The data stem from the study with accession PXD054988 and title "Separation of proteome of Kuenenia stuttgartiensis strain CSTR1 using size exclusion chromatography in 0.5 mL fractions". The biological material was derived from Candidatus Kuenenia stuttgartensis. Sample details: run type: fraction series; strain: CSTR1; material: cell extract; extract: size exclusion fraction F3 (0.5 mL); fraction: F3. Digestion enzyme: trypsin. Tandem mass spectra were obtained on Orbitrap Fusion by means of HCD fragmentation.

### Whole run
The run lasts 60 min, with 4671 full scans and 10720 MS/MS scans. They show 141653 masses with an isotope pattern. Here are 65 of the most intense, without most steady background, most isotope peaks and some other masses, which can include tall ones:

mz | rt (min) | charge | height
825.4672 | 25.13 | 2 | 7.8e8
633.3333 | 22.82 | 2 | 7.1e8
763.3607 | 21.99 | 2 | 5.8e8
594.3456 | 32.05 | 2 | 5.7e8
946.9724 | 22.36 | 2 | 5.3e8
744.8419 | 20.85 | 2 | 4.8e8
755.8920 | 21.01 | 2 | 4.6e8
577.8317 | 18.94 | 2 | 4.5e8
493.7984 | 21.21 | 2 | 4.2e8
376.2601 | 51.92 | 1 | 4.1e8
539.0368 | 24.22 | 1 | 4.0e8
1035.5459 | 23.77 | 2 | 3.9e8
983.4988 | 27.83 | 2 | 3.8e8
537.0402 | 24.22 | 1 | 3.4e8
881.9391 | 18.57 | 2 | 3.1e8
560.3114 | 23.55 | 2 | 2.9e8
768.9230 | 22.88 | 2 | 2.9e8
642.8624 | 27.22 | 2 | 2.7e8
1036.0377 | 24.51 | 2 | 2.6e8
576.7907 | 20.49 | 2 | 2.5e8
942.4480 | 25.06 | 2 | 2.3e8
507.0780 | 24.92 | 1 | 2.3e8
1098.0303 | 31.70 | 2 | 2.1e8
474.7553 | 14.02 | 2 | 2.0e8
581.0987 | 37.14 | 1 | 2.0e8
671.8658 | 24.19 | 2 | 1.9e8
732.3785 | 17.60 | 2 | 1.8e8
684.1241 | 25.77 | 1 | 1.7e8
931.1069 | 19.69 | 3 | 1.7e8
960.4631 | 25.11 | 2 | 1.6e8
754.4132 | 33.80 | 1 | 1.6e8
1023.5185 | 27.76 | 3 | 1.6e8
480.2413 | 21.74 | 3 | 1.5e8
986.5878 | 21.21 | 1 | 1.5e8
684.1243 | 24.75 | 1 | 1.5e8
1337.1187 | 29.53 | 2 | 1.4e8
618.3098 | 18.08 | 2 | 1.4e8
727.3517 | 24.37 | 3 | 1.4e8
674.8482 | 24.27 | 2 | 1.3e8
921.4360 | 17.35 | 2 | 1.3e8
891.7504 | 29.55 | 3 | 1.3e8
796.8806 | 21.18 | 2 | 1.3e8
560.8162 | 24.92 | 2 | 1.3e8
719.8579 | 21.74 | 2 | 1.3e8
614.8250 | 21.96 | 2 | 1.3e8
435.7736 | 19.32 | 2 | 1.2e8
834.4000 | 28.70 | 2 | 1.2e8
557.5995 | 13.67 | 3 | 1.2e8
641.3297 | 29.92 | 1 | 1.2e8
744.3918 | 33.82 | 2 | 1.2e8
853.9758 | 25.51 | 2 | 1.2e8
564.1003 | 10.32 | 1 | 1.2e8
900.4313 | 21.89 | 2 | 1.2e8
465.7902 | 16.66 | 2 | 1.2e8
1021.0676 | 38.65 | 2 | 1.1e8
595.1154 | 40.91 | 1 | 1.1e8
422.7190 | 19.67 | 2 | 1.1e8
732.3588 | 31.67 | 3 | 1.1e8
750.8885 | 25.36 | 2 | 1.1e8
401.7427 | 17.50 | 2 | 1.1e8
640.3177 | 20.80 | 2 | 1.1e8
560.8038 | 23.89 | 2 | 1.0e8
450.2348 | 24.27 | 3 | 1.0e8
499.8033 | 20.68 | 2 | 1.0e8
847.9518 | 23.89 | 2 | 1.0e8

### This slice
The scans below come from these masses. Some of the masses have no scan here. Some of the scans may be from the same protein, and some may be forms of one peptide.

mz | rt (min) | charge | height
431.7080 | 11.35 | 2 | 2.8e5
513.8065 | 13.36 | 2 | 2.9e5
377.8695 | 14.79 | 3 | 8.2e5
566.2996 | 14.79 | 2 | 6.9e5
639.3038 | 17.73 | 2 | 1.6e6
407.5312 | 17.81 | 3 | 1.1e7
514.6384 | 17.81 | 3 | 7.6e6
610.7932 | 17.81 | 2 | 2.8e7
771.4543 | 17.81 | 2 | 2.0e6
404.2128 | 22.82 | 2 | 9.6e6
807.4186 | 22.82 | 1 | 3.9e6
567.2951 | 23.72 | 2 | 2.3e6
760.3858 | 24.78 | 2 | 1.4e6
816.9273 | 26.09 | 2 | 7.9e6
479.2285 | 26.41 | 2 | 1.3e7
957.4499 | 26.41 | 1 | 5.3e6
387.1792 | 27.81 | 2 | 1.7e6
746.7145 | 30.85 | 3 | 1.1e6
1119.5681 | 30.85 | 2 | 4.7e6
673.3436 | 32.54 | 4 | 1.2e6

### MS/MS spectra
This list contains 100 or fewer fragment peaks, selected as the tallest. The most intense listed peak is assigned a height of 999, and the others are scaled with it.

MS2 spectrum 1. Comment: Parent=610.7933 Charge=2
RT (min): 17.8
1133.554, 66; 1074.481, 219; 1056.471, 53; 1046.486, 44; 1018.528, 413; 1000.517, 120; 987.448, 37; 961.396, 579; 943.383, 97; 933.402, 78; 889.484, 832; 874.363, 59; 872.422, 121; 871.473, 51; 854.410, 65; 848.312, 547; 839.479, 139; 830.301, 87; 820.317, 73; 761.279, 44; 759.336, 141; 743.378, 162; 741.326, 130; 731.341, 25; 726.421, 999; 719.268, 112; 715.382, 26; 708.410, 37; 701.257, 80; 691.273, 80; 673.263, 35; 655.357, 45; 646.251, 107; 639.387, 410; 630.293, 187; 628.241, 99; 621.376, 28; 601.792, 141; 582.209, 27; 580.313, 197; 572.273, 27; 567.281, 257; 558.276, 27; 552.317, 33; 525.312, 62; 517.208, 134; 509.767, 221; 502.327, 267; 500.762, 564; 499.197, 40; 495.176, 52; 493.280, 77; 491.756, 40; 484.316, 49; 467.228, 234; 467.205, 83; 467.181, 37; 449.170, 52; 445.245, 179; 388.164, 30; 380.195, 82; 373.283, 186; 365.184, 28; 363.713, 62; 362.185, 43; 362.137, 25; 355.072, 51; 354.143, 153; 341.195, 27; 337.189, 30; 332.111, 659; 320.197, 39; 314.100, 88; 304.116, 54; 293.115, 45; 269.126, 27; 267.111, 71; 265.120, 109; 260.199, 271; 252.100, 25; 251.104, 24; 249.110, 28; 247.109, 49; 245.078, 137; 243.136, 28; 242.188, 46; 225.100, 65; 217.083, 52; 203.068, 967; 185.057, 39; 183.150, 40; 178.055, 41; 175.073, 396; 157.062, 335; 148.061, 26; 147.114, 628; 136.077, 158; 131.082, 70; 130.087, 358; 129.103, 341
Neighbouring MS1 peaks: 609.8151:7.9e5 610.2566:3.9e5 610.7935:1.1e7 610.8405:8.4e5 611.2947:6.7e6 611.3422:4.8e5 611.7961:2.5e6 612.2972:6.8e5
Ranked matches:
#1 SDEYSHELLK - 0.99
Protein: Large ribosomal subunit protein uL5 (rplE, Q1Q145, Kuenenia stuttgartiensis)
Identified fragments: y1-H2O at 129.103, y1-NH3 at 130.087, Y immonium at 136.077, y1 at 147.114, a2 at 175.073, b2-H2O at 185.057, b2 at 203.068, internal-DE-CO at 217.083, internal-SH at 225.100, y2-H2O at 242.188, internal-EL at 243.136, internal-DE at 245.078, internal-YS at 251.104, y2 at 260.199, internal-EY-CO at 265.120, internal-HE at 267.111, internal-EY at 293.115, a3 at 304.116, b3-H2O at 314.100, y5²⁺ at 320.197, b3 at 332.111, internal-SHE at 354.143, internal-HEL-H2O at 362.185, y6²⁺ at 363.713, y3 at 373.283, internal-HEL at 380.195, internal-YSH at 388.164, y7²⁺ at 445.245, a4 at 467.181, internal-SHEL at 467.228, y4-H2O at 484.316, internal-HELL at 493.280, b4 at 495.176, y8-H2O²⁺ at 500.762, y4 at 502.327, y8²⁺ at 509.767, internal-EYSH at 517.208, y9-H2O²⁺ at 558.276, y9²⁺ at 567.281, b5 at 582.209, p-H2O²⁺ at 601.792, y5-H2O at 621.376, y5 at 639.387, a6 at 691.273, b6-H2O at 701.257, y6-H2O at 708.410, b6 at 719.268, y6 at 726.421, a7 at 820.317, b7-H2O at 830.301, b7 at 848.312, y7-H2O at 871.473, y7 at 889.484, a8 at 933.402, b8-H2O at 943.383, b8 at 961.396, y8-H2O at 1000.517, y8 at 1018.528, a9 at 1046.486, b9-H2O at 1056.471, b9 at 1074.481, y9 at 1133.554

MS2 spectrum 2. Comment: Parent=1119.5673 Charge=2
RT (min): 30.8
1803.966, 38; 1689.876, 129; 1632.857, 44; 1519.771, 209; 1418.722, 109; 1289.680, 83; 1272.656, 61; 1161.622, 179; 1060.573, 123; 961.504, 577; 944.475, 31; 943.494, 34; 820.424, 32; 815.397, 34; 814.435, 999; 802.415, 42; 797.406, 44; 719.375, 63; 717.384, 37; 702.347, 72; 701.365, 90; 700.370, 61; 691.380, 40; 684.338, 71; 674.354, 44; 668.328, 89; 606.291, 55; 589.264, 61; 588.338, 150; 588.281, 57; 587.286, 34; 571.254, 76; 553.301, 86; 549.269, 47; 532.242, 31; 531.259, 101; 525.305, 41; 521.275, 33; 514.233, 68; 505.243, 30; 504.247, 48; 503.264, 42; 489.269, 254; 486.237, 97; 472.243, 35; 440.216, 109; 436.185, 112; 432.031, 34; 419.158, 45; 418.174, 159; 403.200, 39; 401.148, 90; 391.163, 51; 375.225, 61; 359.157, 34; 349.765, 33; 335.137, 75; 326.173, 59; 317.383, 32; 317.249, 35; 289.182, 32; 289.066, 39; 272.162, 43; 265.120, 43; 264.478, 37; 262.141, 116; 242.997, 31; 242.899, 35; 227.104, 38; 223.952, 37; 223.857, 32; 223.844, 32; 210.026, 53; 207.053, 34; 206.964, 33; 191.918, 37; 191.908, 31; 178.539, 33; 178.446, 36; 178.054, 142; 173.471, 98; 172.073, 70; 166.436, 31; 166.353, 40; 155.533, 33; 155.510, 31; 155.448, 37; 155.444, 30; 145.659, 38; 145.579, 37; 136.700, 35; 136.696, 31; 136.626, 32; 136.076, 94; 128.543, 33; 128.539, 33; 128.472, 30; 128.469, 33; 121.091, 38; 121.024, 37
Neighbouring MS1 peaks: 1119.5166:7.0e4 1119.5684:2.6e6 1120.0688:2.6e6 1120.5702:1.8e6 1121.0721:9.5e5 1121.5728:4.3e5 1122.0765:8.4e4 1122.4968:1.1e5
Ranked matches:
#1 GNYTLGLTEQTVFPEVNIDK - 0.99
Protein: Large ribosomal subunit protein uL5 (rplE, Q1Q145, Kuenenia stuttgartiensis)
Identified fragments: Y immonium at 136.076, b2 at 172.073, internal-PE at 227.104, y2 at 262.141, internal-YT at 265.120, internal-TLG at 272.162, internal-PEV at 326.173, b3 at 335.137, internal-TEQ at 359.157, y3 at 375.225, b4-H2O at 418.174, b4-NH3 at 419.158, b4 at 436.185, internal-PEVN at 440.216, y4-NH3 at 472.243, y4 at 489.269, a5 at 521.275, b5-H2O at 531.259, b5-NH3 at 532.242, b5 at 549.269, internal-PEVNI at 553.301, b6-H2O at 588.281, y5 at 588.338, b6-NH3 at 589.264, b6 at 606.291, internal-PEVNID at 668.328, a7 at 691.380, b7-H2O at 701.365, b7-NH3 at 702.347, y6 at 717.384, b7 at 719.375, y7-NH3 at 797.406, b8-H2O at 802.415, y7 at 814.435, b8 at 820.424, y8-H2O at 943.494, y8-NH3 at 944.475, y8 at 961.504, y9 at 1060.573, y10 at 1161.622, y11-NH3 at 1272.656, y11 at 1289.680, y12 at 1418.722, y13 at 1519.771, y14 at 1632.857, y15 at 1689.876

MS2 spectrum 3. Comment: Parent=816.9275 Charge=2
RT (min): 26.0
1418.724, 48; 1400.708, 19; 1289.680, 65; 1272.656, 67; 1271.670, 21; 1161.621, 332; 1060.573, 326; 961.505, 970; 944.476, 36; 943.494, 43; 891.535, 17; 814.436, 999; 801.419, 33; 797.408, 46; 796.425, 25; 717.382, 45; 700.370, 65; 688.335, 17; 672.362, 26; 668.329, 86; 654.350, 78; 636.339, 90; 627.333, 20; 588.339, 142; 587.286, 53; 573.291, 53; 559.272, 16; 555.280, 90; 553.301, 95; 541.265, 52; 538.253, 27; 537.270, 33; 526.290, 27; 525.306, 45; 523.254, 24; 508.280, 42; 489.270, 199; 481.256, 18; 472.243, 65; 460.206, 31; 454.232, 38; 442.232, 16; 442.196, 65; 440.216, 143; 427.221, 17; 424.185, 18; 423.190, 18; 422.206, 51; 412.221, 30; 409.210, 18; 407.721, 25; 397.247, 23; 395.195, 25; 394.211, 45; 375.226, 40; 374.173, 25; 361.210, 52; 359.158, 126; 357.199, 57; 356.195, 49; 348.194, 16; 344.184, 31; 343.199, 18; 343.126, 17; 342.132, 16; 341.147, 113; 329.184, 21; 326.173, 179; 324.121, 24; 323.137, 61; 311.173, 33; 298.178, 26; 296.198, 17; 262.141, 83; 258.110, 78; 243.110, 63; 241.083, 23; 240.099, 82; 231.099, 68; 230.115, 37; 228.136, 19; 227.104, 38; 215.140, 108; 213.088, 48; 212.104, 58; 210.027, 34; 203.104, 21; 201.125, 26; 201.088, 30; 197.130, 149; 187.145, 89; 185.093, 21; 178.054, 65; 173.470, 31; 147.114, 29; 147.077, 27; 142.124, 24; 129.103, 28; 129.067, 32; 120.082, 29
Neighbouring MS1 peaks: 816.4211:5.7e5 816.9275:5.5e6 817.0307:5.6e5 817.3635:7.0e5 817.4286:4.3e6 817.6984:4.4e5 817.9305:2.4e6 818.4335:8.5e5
Compared with scan 2, the neutral mass is about 605.28 Da lighter. Shared peaks include scan 2's y5, y6, y7, y8, y9, y10, y11 and y12. Shifted by that mass: that scan's b8 to 215.140 (b2 here).
Ranked matches:
#1 LTEQTVFPEVNIDK - 0.99
Protein: Large ribosomal subunit protein uL5 (rplE, Q1Q145, Kuenenia stuttgartiensis)
Identified fragments: F immonium at 120.082, y1-H2O at 129.103, y1 at 147.114, a2 at 187.145, b2-H2O at 197.130, internal-TV at 201.125, internal-TE-CO at 203.104, internal-QT-H2O at 212.104, internal-TE-H2O at 213.088, b2 at 215.140, internal-PE at 227.104, internal-NI at 228.136, internal-QT at 230.115, internal-TE at 231.099, internal-EQ-H2O at 240.099, internal-EQ at 258.110, y2 at 262.141, internal-QTV-H2O at 311.173, b3-H2O at 326.173, internal-QTV at 329.184, internal-TEQ-H2O at 341.147, b3 at 344.184, internal-TVF at 348.194, internal-TEQ at 359.158, internal-FPE at 374.173, y3 at 375.226, y7²⁺ at 407.721, internal-PEVN at 440.216, internal-VNID at 442.232, b4-H2O at 454.232, internal-TEQT at 460.206, b4 at 472.243, y8²⁺ at 481.256, y4 at 489.270, internal-PEVNI at 553.301, b5-H2O at 555.280, b5 at 573.291, y5 at 588.339, y11-H2O²⁺ at 636.339, b6-H2O at 654.350, internal-PEVNID at 668.329, b6 at 672.362, y6 at 717.382, y7-H2O at 796.425, y7-NH3 at 797.408, b7-H2O at 801.419, y7 at 814.436, y8-H2O at 943.494, y8-NH3 at 944.476, y8 at 961.505, y9 at 1060.573, y10 at 1161.621, y11-H2O at 1271.670, y11-NH3 at 1272.656, y11 at 1289.680, y12-H2O at 1400.708, y12 at 1418.724

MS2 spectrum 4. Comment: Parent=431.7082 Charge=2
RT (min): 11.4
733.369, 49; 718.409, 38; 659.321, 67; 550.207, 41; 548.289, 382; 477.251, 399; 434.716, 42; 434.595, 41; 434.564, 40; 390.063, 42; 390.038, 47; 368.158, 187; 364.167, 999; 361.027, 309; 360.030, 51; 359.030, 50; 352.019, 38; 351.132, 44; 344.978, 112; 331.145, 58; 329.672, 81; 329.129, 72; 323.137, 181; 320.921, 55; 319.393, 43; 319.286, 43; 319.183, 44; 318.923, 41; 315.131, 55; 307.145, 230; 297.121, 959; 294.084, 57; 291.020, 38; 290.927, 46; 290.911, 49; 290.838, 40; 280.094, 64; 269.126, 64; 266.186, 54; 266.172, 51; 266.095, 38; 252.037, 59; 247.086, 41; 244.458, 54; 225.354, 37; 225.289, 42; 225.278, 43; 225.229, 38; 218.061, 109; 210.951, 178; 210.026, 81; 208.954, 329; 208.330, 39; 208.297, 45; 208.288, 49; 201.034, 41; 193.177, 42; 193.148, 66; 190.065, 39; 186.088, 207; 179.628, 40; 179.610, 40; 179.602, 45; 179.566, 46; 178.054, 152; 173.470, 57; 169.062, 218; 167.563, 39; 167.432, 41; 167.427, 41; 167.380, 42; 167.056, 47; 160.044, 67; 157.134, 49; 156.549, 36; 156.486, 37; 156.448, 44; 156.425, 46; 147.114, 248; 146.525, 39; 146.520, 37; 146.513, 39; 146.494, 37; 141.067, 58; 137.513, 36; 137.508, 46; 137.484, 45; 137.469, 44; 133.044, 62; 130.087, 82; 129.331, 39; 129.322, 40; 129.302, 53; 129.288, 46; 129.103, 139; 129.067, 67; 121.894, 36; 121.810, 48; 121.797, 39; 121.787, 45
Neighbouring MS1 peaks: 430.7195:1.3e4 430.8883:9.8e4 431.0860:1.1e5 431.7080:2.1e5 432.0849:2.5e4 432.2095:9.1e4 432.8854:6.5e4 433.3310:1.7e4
Ranked matches:
#1 EGQAIGC[+57.0215]K - 0.98
Protein: Large ribosomal subunit protein uL5 (rplE, Q1Q145, Kuenenia stuttgartiensis)
Identified fragments: y1-H2O at 129.103, y1-NH3 at 130.087, C(cam) immonium at 133.044, y1 at 147.114, b2-H2O at 169.062, internal-GQ at 186.088, internal-GC[+57.0215]-CO at 190.065, internal-GC[+57.0215] at 218.061, b3-H2O at 297.121, y2 at 307.145, b3 at 315.131, internal-IGC[+57.0215] at 331.145, y3 at 364.167, b4-H2O at 368.158, y4 at 477.251, y5 at 548.289, y6-NH3 at 659.321, y7 at 733.369

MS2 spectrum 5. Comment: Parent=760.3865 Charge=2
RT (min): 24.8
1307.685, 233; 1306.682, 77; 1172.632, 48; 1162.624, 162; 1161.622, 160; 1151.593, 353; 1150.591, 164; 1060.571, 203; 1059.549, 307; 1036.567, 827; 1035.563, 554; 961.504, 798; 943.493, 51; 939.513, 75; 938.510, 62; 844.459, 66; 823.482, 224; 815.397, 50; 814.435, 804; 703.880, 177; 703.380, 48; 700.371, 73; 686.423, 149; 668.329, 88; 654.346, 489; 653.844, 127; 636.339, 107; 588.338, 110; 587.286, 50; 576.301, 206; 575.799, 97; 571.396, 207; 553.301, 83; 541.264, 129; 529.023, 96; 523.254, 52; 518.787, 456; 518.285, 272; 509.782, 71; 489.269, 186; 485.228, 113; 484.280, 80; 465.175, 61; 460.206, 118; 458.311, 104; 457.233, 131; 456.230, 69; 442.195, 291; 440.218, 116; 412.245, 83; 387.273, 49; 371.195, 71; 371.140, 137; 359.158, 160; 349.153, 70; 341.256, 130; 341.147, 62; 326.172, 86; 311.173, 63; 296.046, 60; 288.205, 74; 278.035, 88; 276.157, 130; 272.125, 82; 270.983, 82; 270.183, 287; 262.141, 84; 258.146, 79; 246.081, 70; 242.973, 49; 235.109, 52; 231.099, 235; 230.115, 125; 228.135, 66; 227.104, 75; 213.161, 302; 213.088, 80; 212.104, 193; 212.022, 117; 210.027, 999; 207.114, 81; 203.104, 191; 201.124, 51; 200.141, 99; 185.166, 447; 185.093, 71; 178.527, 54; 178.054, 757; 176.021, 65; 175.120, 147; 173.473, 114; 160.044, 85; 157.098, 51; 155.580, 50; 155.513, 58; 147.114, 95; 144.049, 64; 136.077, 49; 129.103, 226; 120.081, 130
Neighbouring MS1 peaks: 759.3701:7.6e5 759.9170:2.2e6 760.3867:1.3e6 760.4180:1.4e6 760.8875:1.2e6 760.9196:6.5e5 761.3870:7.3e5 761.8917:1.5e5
Relative to scan 3, the neutral mass is about 113.08 Da lighter. Shared peaks include that scan's y1, y2, y4, y5, y7, y8, y9 and y10. Shifted by that mass: scan 3's b3 to 231.099 (b2 here), b4 to 359.158 (b3 here), b5 to 460.206 (b4 here).
Ranked matches:
#1 TEQTVFPEVNIDK - 0.99
Protein: Large ribosomal subunit protein uL5 (rplE, Q1Q145, Kuenenia stuttgartiensis)
Identified fragments: F immonium at 120.081, y1-H2O at 129.103, y1 at 147.114, a2 at 203.104, b2-H2O at 213.088, b2 at 231.099, y2 at 262.141, internal-PEV at 326.172, b3-H2O at 341.147, b3 at 359.158, internal-PEVN at 440.218, b4-H2O at 442.195, b4 at 460.206, y4 at 489.269, b5-H2O at 541.264, internal-PEVNI at 553.301, y5 at 588.338, y11-H2O²⁺ at 636.339, internal-PEVNID at 668.329, y7 at 814.435, y8-H2O at 943.493, y8 at 961.504, y9 at 1060.571, y10 at 1161.622, y10 isotope at 1162.624

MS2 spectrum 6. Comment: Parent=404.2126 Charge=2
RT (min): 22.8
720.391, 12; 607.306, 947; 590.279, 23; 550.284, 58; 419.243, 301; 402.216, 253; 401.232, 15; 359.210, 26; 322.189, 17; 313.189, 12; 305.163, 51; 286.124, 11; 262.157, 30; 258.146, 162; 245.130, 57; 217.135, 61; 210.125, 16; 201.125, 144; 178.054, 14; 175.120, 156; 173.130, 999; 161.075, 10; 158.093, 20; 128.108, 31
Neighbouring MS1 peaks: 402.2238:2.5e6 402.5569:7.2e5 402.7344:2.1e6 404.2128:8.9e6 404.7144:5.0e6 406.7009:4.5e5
Ranked matches:
#1 SLGMPFR - 0.99
Protein: Large ribosomal subunit protein uL5 (rplE, Q1Q145, Kuenenia stuttgartiensis)
Identified fragments: y1-NH3 at 158.093, a2 at 173.130, y1 at 175.120, b2 at 201.125, internal-PF-CO at 217.135, internal-PF at 245.130, b3 at 258.146, internal-GMP at 286.124, y2-NH3 at 305.163, y2 at 322.189, y3-H2O at 401.232, y3-NH3 at 402.216, y3 at 419.243, y4 at 550.284, y5-NH3 at 590.279, y5 at 607.306, y6 at 720.391

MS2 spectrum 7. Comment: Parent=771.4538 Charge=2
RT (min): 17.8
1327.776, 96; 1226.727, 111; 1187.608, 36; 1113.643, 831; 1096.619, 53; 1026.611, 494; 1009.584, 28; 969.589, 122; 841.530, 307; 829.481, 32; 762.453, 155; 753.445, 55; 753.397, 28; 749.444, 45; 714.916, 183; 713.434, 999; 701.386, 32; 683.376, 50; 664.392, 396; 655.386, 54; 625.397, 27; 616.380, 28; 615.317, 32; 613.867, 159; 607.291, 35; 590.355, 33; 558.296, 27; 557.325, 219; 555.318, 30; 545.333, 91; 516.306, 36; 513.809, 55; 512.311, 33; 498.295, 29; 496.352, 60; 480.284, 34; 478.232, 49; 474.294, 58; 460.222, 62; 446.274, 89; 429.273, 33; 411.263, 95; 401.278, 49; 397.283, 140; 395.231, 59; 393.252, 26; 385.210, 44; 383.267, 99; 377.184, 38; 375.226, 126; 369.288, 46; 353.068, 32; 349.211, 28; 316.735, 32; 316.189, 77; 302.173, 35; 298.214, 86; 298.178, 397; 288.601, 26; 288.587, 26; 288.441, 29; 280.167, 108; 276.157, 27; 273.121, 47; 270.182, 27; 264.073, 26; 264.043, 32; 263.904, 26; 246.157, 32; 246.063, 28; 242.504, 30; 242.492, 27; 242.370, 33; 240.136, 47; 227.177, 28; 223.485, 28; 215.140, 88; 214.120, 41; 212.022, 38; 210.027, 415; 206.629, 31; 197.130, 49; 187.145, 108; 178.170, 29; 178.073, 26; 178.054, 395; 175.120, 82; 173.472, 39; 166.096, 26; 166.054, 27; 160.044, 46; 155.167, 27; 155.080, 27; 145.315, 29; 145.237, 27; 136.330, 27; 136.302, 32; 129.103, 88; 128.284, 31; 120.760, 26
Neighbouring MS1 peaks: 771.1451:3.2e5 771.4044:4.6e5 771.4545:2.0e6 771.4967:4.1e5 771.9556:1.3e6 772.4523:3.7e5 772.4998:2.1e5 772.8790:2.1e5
Ranked matches:
#1 LTTISGQKPAVTVAR - 0.99
Protein: Large ribosomal subunit protein uL5 (rplE, Q1Q145, Kuenenia stuttgartiensis)
Identified fragments: y1 at 175.120, a2 at 187.145, b2-H2O at 197.130, b2 at 215.140, y2 at 246.157, internal-SGQ at 273.121, b3-H2O at 298.178, internal-TIS at 302.173, b3 at 316.189, a4 at 401.278, b4-H2O at 411.263, b4 at 429.273, y4 at 446.274, b5-H2O at 498.295, y10²⁺ at 513.809, b5 at 516.306, b6-H2O at 555.318, y11²⁺ at 557.325, y12²⁺ at 613.867, y6 at 616.380, y13-H2O²⁺ at 655.386, y13²⁺ at 664.392, b7-H2O at 683.376, b7 at 701.386, y7 at 713.434, y14²⁺ at 714.916, p-H2O²⁺ at 762.453, b8 at 829.481, y8 at 841.530, y9 at 969.589, y10-NH3 at 1009.584, y10 at 1026.611, y11-NH3 at 1096.619, y11 at 1113.643, y12 at 1226.727, y13 at 1327.776

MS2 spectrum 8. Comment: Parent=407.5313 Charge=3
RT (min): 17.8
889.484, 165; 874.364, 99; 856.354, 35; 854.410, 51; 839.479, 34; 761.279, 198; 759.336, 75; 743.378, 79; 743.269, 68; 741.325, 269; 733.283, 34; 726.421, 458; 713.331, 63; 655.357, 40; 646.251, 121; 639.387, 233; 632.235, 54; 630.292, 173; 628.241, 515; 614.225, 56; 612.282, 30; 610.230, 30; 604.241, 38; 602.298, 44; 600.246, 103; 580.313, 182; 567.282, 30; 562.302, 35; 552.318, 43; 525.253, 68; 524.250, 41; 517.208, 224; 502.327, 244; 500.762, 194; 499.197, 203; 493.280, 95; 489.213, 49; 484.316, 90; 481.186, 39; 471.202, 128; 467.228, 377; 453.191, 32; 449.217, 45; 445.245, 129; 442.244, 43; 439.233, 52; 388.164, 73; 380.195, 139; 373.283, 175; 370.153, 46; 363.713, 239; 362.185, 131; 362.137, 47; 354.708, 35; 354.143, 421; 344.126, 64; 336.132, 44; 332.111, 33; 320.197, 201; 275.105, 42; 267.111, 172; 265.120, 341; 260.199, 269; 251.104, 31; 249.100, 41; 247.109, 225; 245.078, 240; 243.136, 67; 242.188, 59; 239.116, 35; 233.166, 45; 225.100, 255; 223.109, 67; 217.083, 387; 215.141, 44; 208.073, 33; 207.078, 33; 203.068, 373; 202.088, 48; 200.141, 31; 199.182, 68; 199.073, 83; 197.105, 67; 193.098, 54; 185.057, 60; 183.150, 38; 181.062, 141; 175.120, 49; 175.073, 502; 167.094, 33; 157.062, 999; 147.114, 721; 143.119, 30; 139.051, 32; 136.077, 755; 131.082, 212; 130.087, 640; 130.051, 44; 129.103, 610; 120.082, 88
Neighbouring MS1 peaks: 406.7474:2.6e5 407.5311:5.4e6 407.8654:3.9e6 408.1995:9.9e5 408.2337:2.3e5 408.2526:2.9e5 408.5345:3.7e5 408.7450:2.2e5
Same neutral mass as scan 1, in a different charge state and at about the same time. Recurring here: scan 1's y4, y5, y5²⁺, y6, y6²⁺, y7, y7²⁺ and y9²⁺.
Ranked matches:
#1 SDEYSHELLK - 0.99
Protein: Large ribosomal subunit protein uL5 (rplE, Q1Q145, Kuenenia stuttgartiensis)
Identified fragments: y1-H2O at 129.103, y1-NH3 at 130.087, Y immonium at 136.077, y1 at 147.114, a2 at 175.073, b2-H2O at 185.057, b2 at 203.068, y2-H2O at 242.188, y2 at 260.199, y5²⁺ at 320.197, b3 at 332.111, internal-SHE-H2O at 336.132, internal-SHE at 354.143, y6-H2O²⁺ at 354.708, internal-HEL-H2O at 362.185, y6²⁺ at 363.713, internal-YSH-H2O at 370.153, y3 at 373.283, internal-HEL at 380.195, internal-YSH at 388.164, y7²⁺ at 445.245, internal-SHEL at 467.228, y4-H2O at 484.316, internal-HELL at 493.280, y8-H2O²⁺ at 500.762, y4 at 502.327, internal-EYSH at 517.208, y9²⁺ at 567.282, y5 at 639.387, y6 at 726.421, y7 at 889.484

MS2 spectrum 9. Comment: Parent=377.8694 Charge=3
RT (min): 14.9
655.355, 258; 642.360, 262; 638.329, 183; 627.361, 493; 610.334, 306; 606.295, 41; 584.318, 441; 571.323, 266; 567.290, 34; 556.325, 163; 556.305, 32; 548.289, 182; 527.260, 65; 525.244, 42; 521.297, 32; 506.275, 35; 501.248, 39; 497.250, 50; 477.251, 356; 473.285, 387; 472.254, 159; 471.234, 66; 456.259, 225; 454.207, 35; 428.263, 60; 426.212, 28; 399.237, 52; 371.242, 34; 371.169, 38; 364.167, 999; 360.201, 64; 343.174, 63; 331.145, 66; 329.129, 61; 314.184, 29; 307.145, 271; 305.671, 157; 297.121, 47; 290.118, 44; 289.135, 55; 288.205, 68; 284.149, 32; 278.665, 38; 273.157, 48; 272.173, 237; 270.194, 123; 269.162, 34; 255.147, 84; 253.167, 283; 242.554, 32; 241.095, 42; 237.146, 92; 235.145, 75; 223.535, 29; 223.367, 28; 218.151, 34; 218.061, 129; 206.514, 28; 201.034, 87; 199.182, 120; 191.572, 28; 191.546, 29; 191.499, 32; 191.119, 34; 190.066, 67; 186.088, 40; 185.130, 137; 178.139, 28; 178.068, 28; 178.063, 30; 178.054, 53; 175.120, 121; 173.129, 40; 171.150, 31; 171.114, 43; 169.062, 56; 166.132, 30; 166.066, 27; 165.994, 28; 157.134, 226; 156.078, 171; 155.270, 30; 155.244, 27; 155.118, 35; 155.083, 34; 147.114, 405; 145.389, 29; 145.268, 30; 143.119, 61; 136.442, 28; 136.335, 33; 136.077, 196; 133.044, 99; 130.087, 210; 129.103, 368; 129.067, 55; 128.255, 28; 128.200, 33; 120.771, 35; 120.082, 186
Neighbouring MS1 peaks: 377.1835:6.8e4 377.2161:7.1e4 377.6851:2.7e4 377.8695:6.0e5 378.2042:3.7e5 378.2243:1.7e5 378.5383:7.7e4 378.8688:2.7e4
Against scan 4, the neutral mass is about 269.18 Da heavier. The peaks in common include scan 4's y1, y2, y3, y4 and y5. Shifted by that mass: scan 4's b3 to 584.318 (b5 here).
Ranked matches:
#1 LREGQAIGC[+57.0215]K - 0.99
Protein: Large ribosomal subunit protein uL5 (rplE, Q1Q145, Kuenenia stuttgartiensis)
Identified fragments: y1-H2O at 129.103, y1-NH3 at 130.087, C(cam) immonium at 133.044, y1 at 147.114, b3-H2O²⁺ at 191.119, b2-NH3 at 253.167, b2 at 270.194, b5-NH3²⁺ at 284.149, y2-H2O at 289.135, y2-NH3 at 290.118, y2 at 307.145, internal-IGC[+57.0215] at 331.145, internal-REG at 343.174, y3 at 364.167, a3 at 371.242, b3 at 399.237, a4 at 428.263, b4 at 456.259, internal-REGQ at 471.234, y4 at 477.251, y9-NH3²⁺ at 501.248, y5 at 548.289, a5 at 556.325, b5-NH3 at 567.290, b5 at 584.318, a6 at 627.361, b6-NH3 at 638.329, b6 at 655.355

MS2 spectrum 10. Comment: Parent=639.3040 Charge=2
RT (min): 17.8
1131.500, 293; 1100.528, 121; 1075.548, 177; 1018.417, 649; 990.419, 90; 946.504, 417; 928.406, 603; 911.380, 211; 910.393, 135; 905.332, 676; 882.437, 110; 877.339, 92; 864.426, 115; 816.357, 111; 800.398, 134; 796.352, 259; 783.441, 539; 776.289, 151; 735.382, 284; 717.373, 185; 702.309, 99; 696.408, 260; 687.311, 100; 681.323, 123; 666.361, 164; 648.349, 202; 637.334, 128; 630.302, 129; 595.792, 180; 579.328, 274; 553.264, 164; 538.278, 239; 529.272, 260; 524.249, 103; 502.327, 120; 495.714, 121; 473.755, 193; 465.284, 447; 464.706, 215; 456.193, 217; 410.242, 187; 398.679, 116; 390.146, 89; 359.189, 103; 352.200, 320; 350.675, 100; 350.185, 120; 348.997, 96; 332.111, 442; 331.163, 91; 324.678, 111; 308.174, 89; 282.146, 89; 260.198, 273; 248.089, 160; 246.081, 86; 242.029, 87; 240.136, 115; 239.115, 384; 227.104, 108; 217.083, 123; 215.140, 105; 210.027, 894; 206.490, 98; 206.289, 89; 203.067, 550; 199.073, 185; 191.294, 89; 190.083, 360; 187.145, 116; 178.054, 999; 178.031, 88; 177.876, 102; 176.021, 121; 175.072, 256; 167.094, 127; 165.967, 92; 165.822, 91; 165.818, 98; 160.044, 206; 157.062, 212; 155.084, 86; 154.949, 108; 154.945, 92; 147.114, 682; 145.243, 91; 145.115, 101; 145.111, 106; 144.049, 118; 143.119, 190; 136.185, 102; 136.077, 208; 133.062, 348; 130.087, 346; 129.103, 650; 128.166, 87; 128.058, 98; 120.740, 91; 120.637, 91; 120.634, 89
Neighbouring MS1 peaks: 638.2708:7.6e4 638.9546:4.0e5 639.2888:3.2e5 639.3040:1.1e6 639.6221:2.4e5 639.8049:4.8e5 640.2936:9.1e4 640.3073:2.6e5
Against scan 8, the neutral mass is about 57.02 Da heavier. Shared peaks include that scan's b2, b3, y1, y2 and y4. Shifted by that mass, divided by the ion's charge: scan 8's y5 to 696.408, y6 to 783.441, y7 to 946.504, y7²⁺ to 473.755, y9²⁺ to 595.792.
Ranked matches:
#1 SDEYSH[+57.0215]ELLK - 0.90
Protein: Large ribosomal subunit protein uL5 (rplE, Q1Q145, Kuenenia stuttgartiensis)
Identified fragments: y1-H2O at 129.103, y1-NH3 at 130.087, Y immonium at 136.077, y1 at 147.114, a2 at 175.072, b2 at 203.067, y2 at 260.198, b3 at 332.111, y7²⁺ at 473.755, y4 at 502.327, internal-SH[+57.0215]EL at 524.249, y8-H2O²⁺ at 529.272, y8²⁺ at 538.278, y9²⁺ at 595.792, p-H2O²⁺ at 630.302, y5 at 696.408, b6 at 776.289, y6 at 783.441, a7 at 877.339, b7 at 905.332, y7 at 946.504, a8 at 990.419, b8 at 1018.417, y8 at 1075.548, b9 at 1131.500

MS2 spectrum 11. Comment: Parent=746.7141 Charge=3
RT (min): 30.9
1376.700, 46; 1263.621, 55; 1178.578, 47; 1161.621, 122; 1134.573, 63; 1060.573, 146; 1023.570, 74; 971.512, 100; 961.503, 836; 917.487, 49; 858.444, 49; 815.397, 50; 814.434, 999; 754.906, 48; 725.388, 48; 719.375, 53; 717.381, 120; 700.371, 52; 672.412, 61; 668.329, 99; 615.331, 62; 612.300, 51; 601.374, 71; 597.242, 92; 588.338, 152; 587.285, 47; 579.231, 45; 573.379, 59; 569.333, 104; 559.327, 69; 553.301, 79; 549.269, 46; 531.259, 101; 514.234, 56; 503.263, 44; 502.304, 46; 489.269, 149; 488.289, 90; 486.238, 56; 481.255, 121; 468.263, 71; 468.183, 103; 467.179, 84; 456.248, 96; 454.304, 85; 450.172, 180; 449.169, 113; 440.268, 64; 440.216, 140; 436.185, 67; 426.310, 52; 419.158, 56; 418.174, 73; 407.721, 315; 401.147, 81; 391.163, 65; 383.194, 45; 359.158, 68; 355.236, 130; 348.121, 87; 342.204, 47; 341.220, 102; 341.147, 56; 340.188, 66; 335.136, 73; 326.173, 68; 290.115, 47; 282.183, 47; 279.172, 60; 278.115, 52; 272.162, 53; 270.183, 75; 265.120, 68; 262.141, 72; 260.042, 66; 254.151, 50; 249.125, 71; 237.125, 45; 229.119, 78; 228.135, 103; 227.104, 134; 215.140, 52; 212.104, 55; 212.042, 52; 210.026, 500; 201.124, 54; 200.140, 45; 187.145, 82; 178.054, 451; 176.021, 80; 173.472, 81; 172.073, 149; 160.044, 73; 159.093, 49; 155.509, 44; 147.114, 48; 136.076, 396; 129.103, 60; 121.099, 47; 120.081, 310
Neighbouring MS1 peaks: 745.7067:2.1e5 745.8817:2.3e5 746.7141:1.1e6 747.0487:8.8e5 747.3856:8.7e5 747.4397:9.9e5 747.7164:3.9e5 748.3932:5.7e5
The same neutral mass as scan 2, at another charge and at about the same time. Shared peaks include that scan's y2, y4, y5, y6, y7, y8, y9 and y10.
Ranked matches:
#1 GNYTLGLTEQTVFPEVNIDK - 0.99
Protein: Large ribosomal subunit protein uL5 (rplE, Q1Q145, Kuenenia stuttgartiensis)
Identified fragments: F immonium at 120.081, y1-H2O at 129.103, Y immonium at 136.076, y1 at 147.114, b2 at 172.073, internal-TL-CO at 187.145, internal-NI-CO at 200.140, internal-TV at 201.124, internal-TL at 215.140, internal-PE at 227.104, internal-NI at 228.135, internal-EV at 229.119, internal-YT-CO at 237.125, internal-TLG-H2O at 254.151, y2 at 262.141, internal-YT at 265.120, internal-TLG at 272.162, internal-NY at 278.115, internal-PEV at 326.173, b3 at 335.136, internal-TEQ-H2O at 341.147, internal-TEQ at 359.158, y7²⁺ at 407.721, b4-H2O at 418.174, b4-NH3 at 419.158, b4 at 436.185, internal-PEVN at 440.216, internal-EVNI at 456.248, y8²⁺ at 481.255, y4 at 489.269, b5-H2O at 531.259, b5 at 549.269, internal-PEVNI at 553.301, y5 at 588.338, internal-PEVNID at 668.329, y6 at 717.381, b7 at 719.375, y7 at 814.434, y8 at 961.503, y9 at 1060.573, y10 at 1161.621, b11 at 1178.578

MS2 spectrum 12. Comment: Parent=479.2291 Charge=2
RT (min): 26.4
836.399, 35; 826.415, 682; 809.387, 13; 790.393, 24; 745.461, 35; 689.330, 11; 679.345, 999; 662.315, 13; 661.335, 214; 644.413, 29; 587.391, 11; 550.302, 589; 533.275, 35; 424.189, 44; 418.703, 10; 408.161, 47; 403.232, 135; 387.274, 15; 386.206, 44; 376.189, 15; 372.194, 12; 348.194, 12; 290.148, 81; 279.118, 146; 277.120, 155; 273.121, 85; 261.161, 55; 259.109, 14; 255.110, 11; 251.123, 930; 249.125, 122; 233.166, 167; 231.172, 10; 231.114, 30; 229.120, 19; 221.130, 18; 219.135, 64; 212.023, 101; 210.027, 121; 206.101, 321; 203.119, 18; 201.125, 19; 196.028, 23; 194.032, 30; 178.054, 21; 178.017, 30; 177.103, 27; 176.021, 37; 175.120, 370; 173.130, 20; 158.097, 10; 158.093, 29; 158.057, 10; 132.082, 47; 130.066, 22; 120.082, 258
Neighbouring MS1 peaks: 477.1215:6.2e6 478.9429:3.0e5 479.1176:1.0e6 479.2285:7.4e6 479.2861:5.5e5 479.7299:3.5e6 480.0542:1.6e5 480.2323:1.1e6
Ranked matches:
#1 MFEFIDR - 0.99
Protein: Large ribosomal subunit protein uL5 (rplE, Q1Q145, Kuenenia stuttgartiensis)
Identified fragments: F immonium at 120.082, y1-NH3 at 158.093, y1 at 175.120, internal-ID-CO at 201.125, internal-ID at 229.120, internal-FI-CO at 233.166, internal-FE-CO at 249.125, a2 at 251.123, internal-FE-H2O at 259.109, internal-FI at 261.161, y2-NH3 at 273.121, internal-FE at 277.120, b2 at 279.118, y2 at 290.148, internal-FID at 376.189, y3-NH3 at 386.206, y3 at 403.232, b3 at 408.161, internal-FEF at 424.189, y4-NH3 at 533.275, y4 at 550.302, y5-H2O at 661.335, y5-NH3 at 662.315, y5 at 679.345, y6-NH3 at 809.387, y6 at 826.415

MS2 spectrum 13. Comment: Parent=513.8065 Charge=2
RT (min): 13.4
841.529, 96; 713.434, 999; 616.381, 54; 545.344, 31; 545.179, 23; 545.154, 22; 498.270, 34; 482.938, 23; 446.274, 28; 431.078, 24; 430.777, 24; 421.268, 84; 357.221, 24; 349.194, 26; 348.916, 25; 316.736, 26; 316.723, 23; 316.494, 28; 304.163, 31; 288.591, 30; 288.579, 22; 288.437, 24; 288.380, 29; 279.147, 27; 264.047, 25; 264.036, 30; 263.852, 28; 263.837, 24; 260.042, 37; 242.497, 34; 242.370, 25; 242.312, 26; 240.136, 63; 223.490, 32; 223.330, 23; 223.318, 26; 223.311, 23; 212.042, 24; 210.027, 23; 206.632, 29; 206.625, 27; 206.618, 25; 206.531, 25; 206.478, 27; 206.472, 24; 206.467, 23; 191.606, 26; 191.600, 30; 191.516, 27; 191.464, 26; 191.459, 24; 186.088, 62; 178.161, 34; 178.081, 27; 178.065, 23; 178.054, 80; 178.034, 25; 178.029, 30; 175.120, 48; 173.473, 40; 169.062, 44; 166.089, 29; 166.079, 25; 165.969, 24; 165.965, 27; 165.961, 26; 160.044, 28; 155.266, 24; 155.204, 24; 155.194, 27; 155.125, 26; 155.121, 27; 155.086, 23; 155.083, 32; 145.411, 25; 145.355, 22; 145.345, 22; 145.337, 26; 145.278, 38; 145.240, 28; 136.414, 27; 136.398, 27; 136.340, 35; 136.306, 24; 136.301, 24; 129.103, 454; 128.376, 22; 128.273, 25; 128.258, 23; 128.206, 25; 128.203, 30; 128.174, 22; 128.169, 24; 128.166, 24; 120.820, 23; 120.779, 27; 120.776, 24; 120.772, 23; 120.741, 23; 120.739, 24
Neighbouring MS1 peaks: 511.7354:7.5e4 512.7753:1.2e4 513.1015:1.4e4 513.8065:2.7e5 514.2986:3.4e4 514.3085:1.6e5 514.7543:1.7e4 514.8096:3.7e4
Compared with scan 7, this peptide measures about 515.29 Da lighter. Shared peaks include scan 7's y1, y4, y6, y7 and y8. Shifted by that mass: that scan's b7 to 186.088 (b2 here).
Ranked matches:
#1 GQKPAVTVAR - 0.99
Protein: Large ribosomal subunit protein uL5 (rplE, Q1Q145, Kuenenia stuttgartiensis)
Identified fragments: b2-NH3 at 169.062, y1 at 175.120, b2 at 186.088, y7²⁺ at 357.221, y8²⁺ at 421.268, y4 at 446.274, y5 at 545.344, y6 at 616.381, y7 at 713.434, y8 at 841.529

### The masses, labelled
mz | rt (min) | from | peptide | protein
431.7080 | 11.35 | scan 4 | EGQAIGC[+57.0215]K | rplE
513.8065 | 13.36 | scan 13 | GQKPAVTVAR | rplE
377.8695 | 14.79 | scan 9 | LREGQAIGC[+57.0215]K | rplE
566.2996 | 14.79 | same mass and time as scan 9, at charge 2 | LREGQAIGC[+57.0215]K | rplE
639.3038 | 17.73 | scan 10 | SDEYSH[+57.0215]ELLK | rplE
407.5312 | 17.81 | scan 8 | SDEYSHELLK | rplE
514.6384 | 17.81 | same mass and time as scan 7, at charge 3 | LTTISGQKPAVTVAR | rplE
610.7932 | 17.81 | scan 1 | SDEYSHELLK | rplE
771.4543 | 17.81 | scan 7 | LTTISGQKPAVTVAR | rplE
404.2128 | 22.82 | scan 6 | SLGMPFR | rplE
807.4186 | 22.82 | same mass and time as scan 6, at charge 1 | SLGMPFR | rplE
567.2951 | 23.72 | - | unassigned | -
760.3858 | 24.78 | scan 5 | TEQTVFPEVNIDK | rplE
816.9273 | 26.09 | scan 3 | LTEQTVFPEVNIDK | rplE
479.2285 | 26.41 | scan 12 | MFEFIDR | rplE
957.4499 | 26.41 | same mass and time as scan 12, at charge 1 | MFEFIDR | rplE
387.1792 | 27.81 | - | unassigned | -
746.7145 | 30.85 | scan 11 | GNYTLGLTEQTVFPEVNIDK | rplE
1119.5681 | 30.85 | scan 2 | GNYTLGLTEQTVFPEVNIDK | rplE
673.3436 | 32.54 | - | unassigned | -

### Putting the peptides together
- Scans 1, 2, 3, 4, 5, 6, 7, 8, 9, 10, 11, 12 and 13: 10 peptides of Large ribosomal subunit protein uL5 (rplE, Q1Q145, Kuenenia stuttgartiensis). These scans cover residues 65-79, 87-96, 104-110, 134-153 and 170-186 of its 188 residues.